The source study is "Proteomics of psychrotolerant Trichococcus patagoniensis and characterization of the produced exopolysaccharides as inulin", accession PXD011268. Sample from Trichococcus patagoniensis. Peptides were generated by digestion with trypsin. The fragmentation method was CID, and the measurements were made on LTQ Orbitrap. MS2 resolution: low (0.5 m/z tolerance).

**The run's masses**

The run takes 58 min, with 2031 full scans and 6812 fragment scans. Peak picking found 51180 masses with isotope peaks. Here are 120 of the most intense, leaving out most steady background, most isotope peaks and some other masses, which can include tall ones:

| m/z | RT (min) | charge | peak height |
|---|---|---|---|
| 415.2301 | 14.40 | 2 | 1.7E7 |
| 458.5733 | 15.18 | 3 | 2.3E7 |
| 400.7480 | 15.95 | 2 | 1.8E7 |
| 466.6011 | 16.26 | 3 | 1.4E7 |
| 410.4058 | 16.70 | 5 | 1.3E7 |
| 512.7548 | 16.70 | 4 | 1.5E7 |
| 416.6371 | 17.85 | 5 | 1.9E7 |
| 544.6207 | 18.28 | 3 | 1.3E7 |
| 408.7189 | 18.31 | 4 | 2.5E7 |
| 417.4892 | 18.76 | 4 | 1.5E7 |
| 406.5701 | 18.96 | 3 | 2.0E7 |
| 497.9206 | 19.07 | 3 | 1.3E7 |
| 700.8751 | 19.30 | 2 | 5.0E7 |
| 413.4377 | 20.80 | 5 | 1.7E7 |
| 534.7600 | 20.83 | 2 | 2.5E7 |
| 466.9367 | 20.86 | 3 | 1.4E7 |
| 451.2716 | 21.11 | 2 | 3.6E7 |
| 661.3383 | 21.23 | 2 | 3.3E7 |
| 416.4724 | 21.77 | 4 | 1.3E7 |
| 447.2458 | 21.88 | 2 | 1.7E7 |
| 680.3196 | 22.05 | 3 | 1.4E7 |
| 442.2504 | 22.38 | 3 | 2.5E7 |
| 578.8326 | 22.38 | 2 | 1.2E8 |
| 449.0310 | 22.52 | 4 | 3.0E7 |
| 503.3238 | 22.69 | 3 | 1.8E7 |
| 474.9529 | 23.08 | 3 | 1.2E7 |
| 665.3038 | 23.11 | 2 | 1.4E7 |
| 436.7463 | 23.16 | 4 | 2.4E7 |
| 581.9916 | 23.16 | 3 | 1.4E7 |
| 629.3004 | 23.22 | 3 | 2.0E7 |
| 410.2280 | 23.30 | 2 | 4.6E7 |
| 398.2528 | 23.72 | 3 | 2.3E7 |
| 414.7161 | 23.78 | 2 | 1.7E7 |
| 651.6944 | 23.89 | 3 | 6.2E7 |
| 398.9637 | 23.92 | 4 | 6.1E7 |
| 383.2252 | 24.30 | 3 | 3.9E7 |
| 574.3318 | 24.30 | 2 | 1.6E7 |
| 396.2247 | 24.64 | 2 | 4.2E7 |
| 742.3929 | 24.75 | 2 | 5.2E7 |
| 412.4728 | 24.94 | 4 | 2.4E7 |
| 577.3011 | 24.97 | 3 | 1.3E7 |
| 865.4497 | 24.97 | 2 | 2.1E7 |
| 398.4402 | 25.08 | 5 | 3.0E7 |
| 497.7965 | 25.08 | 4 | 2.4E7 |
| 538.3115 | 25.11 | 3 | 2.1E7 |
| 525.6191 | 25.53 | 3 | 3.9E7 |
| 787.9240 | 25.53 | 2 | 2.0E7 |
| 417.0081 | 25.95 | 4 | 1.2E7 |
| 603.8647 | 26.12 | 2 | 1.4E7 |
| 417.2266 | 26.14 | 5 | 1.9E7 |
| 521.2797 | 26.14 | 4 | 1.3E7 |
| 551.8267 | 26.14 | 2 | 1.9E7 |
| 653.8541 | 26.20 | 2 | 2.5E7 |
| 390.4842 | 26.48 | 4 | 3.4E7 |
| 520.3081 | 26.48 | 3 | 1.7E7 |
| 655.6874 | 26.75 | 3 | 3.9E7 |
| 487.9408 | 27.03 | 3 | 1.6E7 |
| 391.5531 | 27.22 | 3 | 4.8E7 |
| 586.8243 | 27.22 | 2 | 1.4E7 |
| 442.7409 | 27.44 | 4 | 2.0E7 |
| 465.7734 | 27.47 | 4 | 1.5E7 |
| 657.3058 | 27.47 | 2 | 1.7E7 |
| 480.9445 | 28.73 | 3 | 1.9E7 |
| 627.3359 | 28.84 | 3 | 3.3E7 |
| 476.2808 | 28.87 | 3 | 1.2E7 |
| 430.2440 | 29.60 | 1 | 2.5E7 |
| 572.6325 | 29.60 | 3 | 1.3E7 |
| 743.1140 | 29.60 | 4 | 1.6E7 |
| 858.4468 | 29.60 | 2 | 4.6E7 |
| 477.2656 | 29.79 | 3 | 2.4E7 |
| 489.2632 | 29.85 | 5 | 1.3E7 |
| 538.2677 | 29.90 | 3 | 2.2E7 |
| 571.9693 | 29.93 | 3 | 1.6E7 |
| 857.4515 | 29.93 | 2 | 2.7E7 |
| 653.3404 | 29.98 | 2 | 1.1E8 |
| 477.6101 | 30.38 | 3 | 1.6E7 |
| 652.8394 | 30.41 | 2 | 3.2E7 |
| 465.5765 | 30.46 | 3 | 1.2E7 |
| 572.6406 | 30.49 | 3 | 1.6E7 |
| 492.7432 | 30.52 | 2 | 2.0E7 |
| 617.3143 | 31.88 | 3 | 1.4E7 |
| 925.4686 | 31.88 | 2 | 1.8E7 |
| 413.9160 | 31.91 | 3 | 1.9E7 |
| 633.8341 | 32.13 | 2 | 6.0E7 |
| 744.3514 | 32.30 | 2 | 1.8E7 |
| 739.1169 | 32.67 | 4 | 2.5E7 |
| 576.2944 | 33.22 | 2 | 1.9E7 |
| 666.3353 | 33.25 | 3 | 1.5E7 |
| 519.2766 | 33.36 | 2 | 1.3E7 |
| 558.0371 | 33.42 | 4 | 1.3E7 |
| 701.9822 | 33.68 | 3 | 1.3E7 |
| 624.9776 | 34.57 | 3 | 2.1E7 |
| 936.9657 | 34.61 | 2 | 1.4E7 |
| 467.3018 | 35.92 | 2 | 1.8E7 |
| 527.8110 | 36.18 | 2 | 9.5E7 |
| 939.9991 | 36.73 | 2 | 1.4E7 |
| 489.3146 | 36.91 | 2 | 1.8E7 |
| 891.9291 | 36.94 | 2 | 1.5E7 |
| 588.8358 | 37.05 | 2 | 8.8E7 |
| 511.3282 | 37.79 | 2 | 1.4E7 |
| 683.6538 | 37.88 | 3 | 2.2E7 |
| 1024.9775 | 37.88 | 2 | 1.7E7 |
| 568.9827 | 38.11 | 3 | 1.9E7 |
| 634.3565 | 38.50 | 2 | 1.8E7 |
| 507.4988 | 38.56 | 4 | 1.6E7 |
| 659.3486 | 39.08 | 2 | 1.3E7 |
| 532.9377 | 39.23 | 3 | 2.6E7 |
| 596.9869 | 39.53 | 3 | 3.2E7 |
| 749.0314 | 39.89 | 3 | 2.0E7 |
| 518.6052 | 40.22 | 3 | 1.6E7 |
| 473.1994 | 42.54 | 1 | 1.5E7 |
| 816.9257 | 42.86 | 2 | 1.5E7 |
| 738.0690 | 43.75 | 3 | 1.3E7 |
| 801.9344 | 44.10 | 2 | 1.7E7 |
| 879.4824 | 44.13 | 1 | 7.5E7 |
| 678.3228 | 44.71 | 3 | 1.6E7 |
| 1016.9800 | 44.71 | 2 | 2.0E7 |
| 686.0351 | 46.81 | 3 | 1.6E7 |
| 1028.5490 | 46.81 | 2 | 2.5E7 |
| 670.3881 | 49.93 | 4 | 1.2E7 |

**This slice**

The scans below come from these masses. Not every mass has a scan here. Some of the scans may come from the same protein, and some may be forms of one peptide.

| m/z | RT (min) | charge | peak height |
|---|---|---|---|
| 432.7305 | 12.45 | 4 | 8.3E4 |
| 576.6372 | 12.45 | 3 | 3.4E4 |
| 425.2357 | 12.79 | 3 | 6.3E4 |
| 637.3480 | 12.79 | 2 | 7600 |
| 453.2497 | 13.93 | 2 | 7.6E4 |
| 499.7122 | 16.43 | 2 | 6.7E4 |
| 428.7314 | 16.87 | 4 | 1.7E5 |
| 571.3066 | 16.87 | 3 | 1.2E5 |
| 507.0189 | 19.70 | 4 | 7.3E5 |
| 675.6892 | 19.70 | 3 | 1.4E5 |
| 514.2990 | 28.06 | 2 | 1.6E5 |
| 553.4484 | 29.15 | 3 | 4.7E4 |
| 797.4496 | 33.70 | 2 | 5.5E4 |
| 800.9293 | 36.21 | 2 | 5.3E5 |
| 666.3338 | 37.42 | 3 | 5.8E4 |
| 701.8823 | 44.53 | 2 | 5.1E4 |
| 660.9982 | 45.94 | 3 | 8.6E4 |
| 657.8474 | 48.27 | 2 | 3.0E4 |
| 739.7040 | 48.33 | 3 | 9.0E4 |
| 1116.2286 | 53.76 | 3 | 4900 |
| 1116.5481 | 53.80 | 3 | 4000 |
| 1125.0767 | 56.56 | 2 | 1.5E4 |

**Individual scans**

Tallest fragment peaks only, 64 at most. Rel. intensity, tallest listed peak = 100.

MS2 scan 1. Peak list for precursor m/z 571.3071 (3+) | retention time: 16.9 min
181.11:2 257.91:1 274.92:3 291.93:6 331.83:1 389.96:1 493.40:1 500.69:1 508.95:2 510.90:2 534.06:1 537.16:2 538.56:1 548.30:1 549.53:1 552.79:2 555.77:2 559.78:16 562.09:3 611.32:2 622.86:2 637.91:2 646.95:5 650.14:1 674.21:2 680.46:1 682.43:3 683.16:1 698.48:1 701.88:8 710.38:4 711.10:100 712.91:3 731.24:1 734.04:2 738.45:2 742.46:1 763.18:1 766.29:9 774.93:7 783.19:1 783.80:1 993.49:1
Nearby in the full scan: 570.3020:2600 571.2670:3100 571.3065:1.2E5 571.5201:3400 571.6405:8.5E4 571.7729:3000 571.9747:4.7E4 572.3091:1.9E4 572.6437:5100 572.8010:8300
Best hit: YQGAAMTTVDKSALKK
Confidence: 0.99
Marked peaks:
291.93  b2
611.32  y11²⁺
646.95  y12²⁺
682.43  y13²⁺
701.88  y14-H2O²⁺
710.38  b14-H2O²⁺
711.10  y14²⁺
766.29  y15-NH3²⁺ or y15-H2O²⁺

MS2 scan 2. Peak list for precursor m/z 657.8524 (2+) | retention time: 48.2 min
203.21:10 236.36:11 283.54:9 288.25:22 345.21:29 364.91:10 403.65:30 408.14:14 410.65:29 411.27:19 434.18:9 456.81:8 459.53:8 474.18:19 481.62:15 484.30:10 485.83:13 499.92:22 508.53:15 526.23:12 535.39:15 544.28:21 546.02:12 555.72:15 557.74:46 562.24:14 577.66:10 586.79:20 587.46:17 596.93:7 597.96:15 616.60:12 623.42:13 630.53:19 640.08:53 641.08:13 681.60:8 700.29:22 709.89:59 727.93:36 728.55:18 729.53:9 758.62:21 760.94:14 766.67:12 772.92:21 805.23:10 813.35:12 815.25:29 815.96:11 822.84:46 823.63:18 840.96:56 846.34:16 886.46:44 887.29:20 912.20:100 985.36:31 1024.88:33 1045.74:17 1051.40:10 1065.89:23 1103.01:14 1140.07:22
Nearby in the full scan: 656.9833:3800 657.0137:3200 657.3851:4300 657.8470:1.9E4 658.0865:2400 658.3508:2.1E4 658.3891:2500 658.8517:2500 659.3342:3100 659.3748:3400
Best hit: EAEVADLLADLR
Confidence: 0.99
Marked peaks:
288.25  y2
408.14  y7²⁺
474.18  y4
499.92  b5
557.74  y10²⁺
596.93  b6-H2O
700.29  y6
727.93  b7
815.25  y7
886.46  y8
887.29  y8 isotope
912.20  b9
985.36  y9

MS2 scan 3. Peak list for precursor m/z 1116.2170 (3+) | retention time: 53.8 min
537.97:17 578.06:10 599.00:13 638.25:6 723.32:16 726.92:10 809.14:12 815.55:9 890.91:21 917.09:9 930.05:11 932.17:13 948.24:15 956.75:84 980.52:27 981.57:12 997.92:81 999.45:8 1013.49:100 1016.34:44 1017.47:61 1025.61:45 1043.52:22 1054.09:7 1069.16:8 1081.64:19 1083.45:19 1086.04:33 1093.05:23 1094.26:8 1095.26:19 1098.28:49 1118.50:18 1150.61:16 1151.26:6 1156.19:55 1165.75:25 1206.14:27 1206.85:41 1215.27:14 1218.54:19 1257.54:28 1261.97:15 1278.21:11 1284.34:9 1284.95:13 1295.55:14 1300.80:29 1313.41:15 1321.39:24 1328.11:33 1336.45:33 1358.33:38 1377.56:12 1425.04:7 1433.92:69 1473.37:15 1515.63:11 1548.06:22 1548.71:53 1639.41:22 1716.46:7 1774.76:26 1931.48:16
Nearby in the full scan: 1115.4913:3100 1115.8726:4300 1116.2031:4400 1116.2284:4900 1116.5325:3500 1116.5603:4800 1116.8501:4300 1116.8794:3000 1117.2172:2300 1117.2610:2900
Best hit: TLMGDGVATAVSAFIGGPANTTYGENTGVIGM[Oxidation]TR at M+1
Confidence: 0.65
Other possibilities: TLMGDGVATAVSAFIGGPAN[Deamidated]TTYGENTGVIGM[Oxidation]TR (prob. 0.25)
A deamidated peptide is hard to tell from a heavier isotope of the unmodified one.
Marked peaks, taking the likeliest candidate:
815.55  y15²⁺
917.09  b10
956.75  y19²⁺
999.45  b11-NH3
1016.34  b11
1017.47  b22²⁺
1086.04  y21²⁺
1098.28  b23²⁺
1150.61  y11
1165.75  y23²⁺
1206.14  y24-H2O²⁺
1215.27  y24²⁺
1295.55  y12-H2O
1300.80  y26²⁺
1313.41  y12
1321.39  b14
1336.45  y27²⁺
1433.92  b30²⁺
1515.63  y14
1548.71  b17
1716.46  b19

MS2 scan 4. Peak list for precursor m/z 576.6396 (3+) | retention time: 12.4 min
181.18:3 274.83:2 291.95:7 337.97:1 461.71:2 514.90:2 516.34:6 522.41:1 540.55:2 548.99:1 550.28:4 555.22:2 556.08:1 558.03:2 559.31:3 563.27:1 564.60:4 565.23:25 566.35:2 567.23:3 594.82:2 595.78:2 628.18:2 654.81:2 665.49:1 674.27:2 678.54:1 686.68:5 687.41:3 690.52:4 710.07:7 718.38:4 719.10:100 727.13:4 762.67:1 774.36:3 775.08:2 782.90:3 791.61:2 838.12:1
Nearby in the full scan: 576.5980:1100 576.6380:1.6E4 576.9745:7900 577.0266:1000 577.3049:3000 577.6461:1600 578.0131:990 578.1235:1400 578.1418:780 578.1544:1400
Compared with scan 1, this peptide measures about 16.00 Da heavier. Shared peaks include that scan's b2. Moved by the same mass, divided by the ion's charge: scan 1's y12²⁺ to 654.81, y13²⁺ to 690.52, y14²⁺ to 719.10.
Best hit: YQGAAM[Oxidation]TTVDKSALKK
Confidence: 0.90
Marked peaks:
291.95  b2
654.81  y12²⁺
690.52  y13²⁺
719.10  y14²⁺

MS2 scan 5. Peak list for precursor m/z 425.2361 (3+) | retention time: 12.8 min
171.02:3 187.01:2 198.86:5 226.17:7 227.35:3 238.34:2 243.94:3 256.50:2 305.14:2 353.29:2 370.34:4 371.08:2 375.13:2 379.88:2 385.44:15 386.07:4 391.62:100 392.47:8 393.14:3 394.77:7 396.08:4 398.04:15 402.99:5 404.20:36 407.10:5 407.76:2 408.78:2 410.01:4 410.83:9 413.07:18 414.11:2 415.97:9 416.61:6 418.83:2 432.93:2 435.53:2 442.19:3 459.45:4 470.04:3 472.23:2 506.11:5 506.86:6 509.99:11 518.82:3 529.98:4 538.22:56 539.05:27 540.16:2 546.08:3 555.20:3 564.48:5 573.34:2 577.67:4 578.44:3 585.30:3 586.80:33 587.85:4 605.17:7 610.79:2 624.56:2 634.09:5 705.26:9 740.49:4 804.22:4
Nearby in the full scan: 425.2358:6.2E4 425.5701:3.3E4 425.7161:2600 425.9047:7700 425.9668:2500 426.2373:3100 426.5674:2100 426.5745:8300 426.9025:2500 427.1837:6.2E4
Best hit: TPGTIVASRPM[Oxidation]K
Confidence: 0.99
Marked peaks:
171.02  a2
198.86  b2
391.62  y11³⁺
470.04  b5
509.99  y9²⁺
538.22  y10²⁺
586.80  y11²⁺
634.09  y5
705.26  y6
804.22  y7

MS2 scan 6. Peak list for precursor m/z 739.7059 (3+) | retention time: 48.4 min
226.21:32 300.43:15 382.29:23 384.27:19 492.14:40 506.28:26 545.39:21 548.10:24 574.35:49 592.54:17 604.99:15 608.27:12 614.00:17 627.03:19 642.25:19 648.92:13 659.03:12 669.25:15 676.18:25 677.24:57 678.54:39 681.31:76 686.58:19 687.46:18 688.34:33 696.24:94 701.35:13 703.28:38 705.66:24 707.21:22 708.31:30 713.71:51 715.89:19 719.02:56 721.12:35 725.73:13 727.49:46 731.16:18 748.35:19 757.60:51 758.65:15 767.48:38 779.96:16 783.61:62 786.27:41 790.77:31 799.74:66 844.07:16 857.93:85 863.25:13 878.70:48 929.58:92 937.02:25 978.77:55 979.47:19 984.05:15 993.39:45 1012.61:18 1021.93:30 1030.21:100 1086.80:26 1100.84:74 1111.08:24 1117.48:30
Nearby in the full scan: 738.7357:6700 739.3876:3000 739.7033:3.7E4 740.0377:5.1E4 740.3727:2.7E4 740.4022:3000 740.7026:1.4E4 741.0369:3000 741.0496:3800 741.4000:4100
Best hit: NIHTGEILSVGEEAFQM[Oxidation]LGR
Confidence: 0.90
Marked peaks:
384.27  y6²⁺
492.14  y4
506.28  b5-NH3
627.03  y11²⁺
748.35  b7-NH3
767.48  y6
783.61  y14²⁺
799.74  b15²⁺
878.70  b8
937.02  b17²⁺
993.39  b18²⁺
1021.93  b19²⁺

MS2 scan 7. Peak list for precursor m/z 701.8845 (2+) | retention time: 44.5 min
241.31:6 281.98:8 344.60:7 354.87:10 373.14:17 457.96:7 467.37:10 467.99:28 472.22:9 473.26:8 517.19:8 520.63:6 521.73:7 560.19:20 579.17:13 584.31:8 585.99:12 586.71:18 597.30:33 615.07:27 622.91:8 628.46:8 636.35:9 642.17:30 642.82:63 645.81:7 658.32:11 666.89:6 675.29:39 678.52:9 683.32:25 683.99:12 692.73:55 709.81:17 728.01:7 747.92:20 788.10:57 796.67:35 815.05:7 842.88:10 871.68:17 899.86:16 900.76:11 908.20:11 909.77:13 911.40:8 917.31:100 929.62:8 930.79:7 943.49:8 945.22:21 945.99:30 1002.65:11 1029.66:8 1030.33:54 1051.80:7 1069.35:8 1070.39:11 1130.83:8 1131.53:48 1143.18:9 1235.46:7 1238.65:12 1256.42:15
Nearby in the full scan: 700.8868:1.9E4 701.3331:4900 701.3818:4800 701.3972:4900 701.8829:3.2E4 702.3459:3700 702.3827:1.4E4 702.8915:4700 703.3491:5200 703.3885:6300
Best hit: TGLTIEIDGGLWK
Confidence: 0.99
Marked peaks:
354.87  b4-H2O
373.14  b4
457.96  a5
467.99  b5-H2O
560.19  y5
597.30  b6-H2O
615.07  b6
622.91  y11²⁺
675.29  y6
692.73  precursor-H2O²⁺
788.10  y7
917.31  y8
1030.33  y9
1070.39  b11
1131.53  y10
1256.42  b12

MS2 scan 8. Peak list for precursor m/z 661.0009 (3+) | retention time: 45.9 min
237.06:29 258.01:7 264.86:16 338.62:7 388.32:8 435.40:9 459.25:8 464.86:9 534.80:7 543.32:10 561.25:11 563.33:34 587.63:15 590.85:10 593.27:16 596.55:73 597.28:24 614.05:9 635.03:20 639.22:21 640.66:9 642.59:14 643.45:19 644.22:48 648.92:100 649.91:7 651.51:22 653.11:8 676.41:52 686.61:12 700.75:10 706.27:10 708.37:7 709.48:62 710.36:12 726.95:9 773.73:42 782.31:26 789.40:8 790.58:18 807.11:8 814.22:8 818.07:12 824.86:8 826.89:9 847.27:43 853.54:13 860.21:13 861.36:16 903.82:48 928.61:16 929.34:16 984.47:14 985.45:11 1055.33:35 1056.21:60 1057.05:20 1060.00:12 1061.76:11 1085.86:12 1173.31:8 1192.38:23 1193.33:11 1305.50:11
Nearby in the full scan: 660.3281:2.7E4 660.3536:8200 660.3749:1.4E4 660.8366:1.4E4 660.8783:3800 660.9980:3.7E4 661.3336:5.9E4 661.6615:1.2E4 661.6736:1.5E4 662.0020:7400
Best hit: SSTAAGDRMDEAIIQFIR
Confidence: 0.99
Marked peaks:
258.01  b3-H2O
338.62  y5²⁺
435.40  y3
464.86  y11³⁺
561.25  b11²⁺
563.33  y4
596.55  b12²⁺
644.22  b13-H2O²⁺
653.11  b13²⁺
676.41  y5
709.48  b14²⁺
773.73  b15²⁺
782.31  y13²⁺
789.40  y6
818.07  y14²⁺
847.27  b16²⁺
853.54  y15²⁺
903.82  y16²⁺ or b17²⁺
1192.38  b12
1193.33  b12 isotope
1305.50  b13

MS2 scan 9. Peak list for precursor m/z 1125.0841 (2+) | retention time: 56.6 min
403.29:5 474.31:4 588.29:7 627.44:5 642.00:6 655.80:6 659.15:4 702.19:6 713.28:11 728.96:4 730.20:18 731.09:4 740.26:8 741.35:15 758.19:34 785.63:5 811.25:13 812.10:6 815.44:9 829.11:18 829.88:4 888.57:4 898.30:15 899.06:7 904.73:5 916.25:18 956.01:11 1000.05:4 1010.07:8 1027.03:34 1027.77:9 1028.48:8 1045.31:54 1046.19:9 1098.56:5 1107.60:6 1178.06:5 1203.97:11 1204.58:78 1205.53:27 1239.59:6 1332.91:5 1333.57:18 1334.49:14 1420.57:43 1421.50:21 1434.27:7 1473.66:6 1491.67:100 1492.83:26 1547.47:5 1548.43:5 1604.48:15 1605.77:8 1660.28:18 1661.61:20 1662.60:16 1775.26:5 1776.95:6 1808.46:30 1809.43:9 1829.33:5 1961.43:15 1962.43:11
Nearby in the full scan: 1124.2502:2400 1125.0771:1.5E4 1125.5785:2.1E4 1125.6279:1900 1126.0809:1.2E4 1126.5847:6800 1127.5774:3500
Best hit: AGVNVFGIASEPYELLDADLR
Confidence: 0.99
Marked peaks:
588.29  b6
702.19  y6
730.20  a8
740.26  b8-H2O
741.35  b8-NH3
758.19  b8
811.25  b9-H2O
815.44  y7
829.11  b9
898.30  b10-H2O
904.73  y16²⁺
916.25  b10
1028.48  b11-NH3
1045.31  b11
1046.19  b11 isotope
1107.60  y9
1204.58  y10
1205.53  y10 isotope
1333.57  y11
1334.49  y11 isotope
1420.57  y12
1421.50  y12 isotope
1473.66  y13-H2O
1491.67  y13
1492.83  y13 isotope
1547.47  b15
1548.43  b15 isotope
1604.48  y14
1661.61  y15
1662.60  y15 isotope
1808.46  y16
1809.43  y16 isotope

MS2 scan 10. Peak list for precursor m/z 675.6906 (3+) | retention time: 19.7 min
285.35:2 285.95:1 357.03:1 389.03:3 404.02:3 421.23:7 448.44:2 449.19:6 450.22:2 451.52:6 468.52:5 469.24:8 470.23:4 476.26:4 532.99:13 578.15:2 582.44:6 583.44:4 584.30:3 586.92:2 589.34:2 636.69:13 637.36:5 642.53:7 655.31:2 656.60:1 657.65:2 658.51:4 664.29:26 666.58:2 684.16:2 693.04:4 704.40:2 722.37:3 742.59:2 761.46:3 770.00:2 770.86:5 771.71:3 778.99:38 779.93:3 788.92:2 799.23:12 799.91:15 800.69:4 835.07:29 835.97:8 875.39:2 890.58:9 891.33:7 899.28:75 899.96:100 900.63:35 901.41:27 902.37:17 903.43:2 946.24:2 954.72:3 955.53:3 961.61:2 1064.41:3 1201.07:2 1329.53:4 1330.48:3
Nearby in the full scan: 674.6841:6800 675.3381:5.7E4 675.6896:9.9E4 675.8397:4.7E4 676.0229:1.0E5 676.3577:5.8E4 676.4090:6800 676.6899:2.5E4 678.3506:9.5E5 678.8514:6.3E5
Best hit: VQEAGGVLVGGHSIHDPQPK
Confidence: 0.99
Marked peaks:
469.24  y4
586.92  y11²⁺
636.69  y12²⁺
693.04  y13²⁺
742.59  y14²⁺
778.99  b16²⁺
799.91  y16²⁺
835.07  y17²⁺
890.58  y18-H2O²⁺
899.96  y18²⁺

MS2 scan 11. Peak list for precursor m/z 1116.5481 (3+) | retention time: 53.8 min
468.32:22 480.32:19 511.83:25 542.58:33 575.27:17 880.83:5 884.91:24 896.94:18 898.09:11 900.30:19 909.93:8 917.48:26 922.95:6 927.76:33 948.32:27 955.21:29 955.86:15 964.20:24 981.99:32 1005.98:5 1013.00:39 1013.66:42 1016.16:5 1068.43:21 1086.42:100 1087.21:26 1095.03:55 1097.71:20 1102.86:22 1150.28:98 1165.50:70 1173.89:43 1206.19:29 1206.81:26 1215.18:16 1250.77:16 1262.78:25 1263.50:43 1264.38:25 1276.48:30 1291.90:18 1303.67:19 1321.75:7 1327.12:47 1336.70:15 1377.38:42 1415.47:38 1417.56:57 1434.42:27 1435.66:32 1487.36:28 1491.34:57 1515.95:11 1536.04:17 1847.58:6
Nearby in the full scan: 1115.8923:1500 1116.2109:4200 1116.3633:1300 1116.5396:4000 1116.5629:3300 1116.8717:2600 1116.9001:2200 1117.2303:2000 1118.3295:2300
Best hit: TLMGDGVATAVSAFIGGPANTTYGENTGVIGM[Oxidation]TR at M+2
Confidence: 0.90
Marked peaks:
927.76  y18²⁺
964.20  y9
1013.00  y20²⁺
1016.16  b11
1086.42  y21²⁺
1150.28  y11
1165.50  y23²⁺
1215.18  y24²⁺
1250.77  y25²⁺
1291.90  y26-H2O²⁺
1336.70  y27²⁺
1377.38  b29²⁺
1434.42  b15
1491.34  b16
1536.04  b32²⁺

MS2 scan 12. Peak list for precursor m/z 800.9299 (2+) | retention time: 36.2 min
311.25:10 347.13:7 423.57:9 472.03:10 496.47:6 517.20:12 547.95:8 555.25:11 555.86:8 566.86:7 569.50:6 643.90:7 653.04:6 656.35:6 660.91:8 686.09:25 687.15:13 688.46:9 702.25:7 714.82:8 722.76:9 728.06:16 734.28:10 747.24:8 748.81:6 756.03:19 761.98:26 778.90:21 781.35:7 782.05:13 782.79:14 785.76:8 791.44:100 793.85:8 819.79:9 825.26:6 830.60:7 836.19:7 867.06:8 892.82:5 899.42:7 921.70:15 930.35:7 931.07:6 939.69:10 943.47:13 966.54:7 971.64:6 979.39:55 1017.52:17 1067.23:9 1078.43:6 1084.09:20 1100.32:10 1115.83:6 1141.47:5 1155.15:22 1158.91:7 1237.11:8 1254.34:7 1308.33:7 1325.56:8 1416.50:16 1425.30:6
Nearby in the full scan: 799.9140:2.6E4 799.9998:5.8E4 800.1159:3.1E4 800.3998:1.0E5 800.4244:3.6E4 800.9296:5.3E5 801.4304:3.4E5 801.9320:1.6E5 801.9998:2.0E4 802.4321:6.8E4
Best hit: ALTNEEIAEIAVATR
Confidence: 0.99
Marked peaks:
347.13  y3
472.03  y9²⁺
517.20  y5
791.44  precursor-H2O²⁺
825.26  b8-NH3
943.47  y9
1067.23  b10-NH3
1155.15  b11
1254.34  b12
1308.33  b13-NH3
1325.56  b13
1416.50  y13

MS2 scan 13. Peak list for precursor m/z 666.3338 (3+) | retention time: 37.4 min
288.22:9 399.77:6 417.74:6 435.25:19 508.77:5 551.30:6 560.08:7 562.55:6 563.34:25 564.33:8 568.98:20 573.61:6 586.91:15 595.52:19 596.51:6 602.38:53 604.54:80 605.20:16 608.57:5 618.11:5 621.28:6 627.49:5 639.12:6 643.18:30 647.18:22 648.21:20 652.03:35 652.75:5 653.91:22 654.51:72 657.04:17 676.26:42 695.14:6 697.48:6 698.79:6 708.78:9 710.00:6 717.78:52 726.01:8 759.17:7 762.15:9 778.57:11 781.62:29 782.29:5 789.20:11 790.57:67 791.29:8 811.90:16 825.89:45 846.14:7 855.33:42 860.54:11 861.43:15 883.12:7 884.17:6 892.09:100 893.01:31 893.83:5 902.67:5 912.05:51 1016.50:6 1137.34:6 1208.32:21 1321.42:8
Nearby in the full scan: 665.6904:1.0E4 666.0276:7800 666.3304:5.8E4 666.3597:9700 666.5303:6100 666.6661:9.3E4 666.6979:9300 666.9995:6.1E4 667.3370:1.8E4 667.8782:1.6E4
Against scan 8, this peptide measures about 16.00 Da heavier. Recurring here: scan 8's y3, y4, y5 and y6. Shifted by that mass, divided by the ion's charge: scan 8's b12 to 1208.32, b12²⁺ to 604.54, b13 to 1321.42, b14²⁺ to 717.78, b16²⁺ to 855.33.
Best hit: SSTAAGDRM[Oxidation]DEAIIQFIR
Confidence: 0.99
Marked peaks:
288.22  y2
435.25  y3
560.08  b11-H2O²⁺
563.34  y4
564.33  y4 isotope
595.52  b12-H2O²⁺
604.54  b12²⁺
676.26  y5
708.78  b14-H2O²⁺
717.78  b14²⁺
762.15  y12²⁺
781.62  b15²⁺ or y13-H2O²⁺
789.20  y6
790.57  y13²⁺
825.89  y14²⁺
855.33  b16²⁺
860.54  y7
861.43  y15²⁺
912.05  y16²⁺ or b17²⁺
1137.34  b11
1208.32  b12
1321.42  b13

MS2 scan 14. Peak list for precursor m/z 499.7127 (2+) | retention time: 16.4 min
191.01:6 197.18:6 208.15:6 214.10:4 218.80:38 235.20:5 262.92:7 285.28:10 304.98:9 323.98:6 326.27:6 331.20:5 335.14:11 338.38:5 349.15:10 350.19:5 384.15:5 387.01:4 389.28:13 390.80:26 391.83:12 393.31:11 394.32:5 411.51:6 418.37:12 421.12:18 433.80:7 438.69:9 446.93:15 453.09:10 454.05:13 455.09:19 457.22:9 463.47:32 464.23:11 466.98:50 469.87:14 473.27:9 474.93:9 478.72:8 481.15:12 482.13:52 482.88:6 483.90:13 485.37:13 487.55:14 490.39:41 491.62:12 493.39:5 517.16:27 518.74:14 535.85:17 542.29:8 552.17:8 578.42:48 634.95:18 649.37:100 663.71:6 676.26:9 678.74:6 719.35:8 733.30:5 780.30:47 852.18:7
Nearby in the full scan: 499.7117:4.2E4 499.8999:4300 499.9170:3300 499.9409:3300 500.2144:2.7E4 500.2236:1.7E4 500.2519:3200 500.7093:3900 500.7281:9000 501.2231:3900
Best hit: AFMADQC[Carbamidomethyl]R
Confidence: 0.99
Marked peaks:
191.01  a2
335.14  y2
390.80  y6²⁺
421.12  b4
463.47  y3
490.39  precursor-H2O²⁺
578.42  y4
649.37  y5
780.30  y6

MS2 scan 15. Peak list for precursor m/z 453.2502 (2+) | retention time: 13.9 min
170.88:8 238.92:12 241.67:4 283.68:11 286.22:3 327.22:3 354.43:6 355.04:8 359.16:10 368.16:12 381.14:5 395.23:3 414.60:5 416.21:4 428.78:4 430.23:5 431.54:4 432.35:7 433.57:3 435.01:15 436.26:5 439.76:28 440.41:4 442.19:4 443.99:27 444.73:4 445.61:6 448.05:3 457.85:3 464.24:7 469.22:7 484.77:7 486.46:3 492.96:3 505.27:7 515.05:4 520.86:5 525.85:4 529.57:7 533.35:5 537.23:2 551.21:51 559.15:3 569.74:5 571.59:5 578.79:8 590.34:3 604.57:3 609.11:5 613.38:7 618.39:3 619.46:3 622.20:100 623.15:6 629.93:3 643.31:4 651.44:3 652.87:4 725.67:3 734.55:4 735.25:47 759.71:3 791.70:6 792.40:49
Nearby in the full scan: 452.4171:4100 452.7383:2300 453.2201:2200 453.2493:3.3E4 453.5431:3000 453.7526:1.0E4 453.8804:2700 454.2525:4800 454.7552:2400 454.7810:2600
Best hit: IGIASSTEK
Confidence: 0.99
Marked peaks:
170.88  b2
355.04  b4
359.16  y3-H2O or y7-H2O²⁺
368.16  y7²⁺
442.19  b5
443.99  precursor-H2O²⁺
464.24  y4
551.21  y5
622.20  y6
623.15  y6 isotope
735.25  y7
792.40  y8

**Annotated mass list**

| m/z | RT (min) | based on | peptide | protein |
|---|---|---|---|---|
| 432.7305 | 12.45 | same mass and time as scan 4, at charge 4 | YQGAAM[Oxidation]TTVDKSALKK | Formate/nitrite transporter FocA (FNT family) (A0A2T5IR80) |
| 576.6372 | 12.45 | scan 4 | YQGAAM[Oxidation]TTVDKSALKK | Formate/nitrite transporter FocA (FNT family) (A0A2T5IR80) |
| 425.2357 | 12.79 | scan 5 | TPGTIVASRPM[Oxidation]K | mreB |
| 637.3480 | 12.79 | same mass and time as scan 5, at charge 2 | TPGTIVASRPM[Oxidation]K | mreB |
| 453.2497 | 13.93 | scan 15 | IGIASSTEK | Histidinol phosphate aminotransferase (A0A2T5ID98) |
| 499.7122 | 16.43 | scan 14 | AFMADQC[Carbamidomethyl]R | Histidinol phosphate aminotransferase (A0A2T5ID98) |
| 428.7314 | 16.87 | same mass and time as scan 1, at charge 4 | YQGAAMTTVDKSALKK | Formate/nitrite transporter FocA (FNT family) (A0A2T5IR80) |
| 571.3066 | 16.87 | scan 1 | YQGAAMTTVDKSALKK | Formate/nitrite transporter FocA (FNT family) (A0A2T5IR80) |
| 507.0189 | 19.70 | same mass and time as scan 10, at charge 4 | VQEAGGVLVGGHSIHDPQPK | selD |
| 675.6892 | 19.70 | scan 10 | VQEAGGVLVGGHSIHDPQPK | selD |
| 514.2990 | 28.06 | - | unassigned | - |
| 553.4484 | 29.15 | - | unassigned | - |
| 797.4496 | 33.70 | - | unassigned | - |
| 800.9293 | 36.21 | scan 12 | ALTNEEIAEIAVATR | Histidinol phosphate aminotransferase (A0A2T5ID98) |
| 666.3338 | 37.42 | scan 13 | SSTAAGDRM[Oxidation]DEAIIQFIR | mreB |
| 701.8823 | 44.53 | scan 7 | TGLTIEIDGGLWK | efp |
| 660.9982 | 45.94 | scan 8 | SSTAAGDRMDEAIIQFIR | mreB |
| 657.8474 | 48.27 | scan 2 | EAEVADLLADLR | pyridoxal kinase (A0A2T5IHK4) |
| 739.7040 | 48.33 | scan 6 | NIHTGEILSVGEEAFQM[Oxidation]LGR | mreB |
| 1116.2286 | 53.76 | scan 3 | TLMGDGVATAVSAFIGGPANTTYGENTGVIGM[Oxidation]TR at M+1 (uncertain) | Uracil permease (A0A2T5IPP9) |
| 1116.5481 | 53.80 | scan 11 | TLMGDGVATAVSAFIGGPANTTYGENTGVIGM[Oxidation]TR at M+2 | Uracil permease (A0A2T5IPP9) |
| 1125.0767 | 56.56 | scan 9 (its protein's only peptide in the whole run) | AGVNVFGIASEPYELLDADLR | ATP-grasp domain-containing protein (A0A2T5INJ6) (rests on one peptide) |

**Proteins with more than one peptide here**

- Scans 5, 6, 8 and 13: 3 peptides of Cell shape-determining protein MreB (mreB, A0A2T5IR81). These scans cover residues 40-71 and 178-195 of its 340 residues.
- Scans 12, 14 and 15: 3 peptides of Histidinol phosphate aminotransferase (C8U37_12040, A0A2T5ID98). These scans cover residues 13-27, 196-204 and 238-245 of its 332 residues.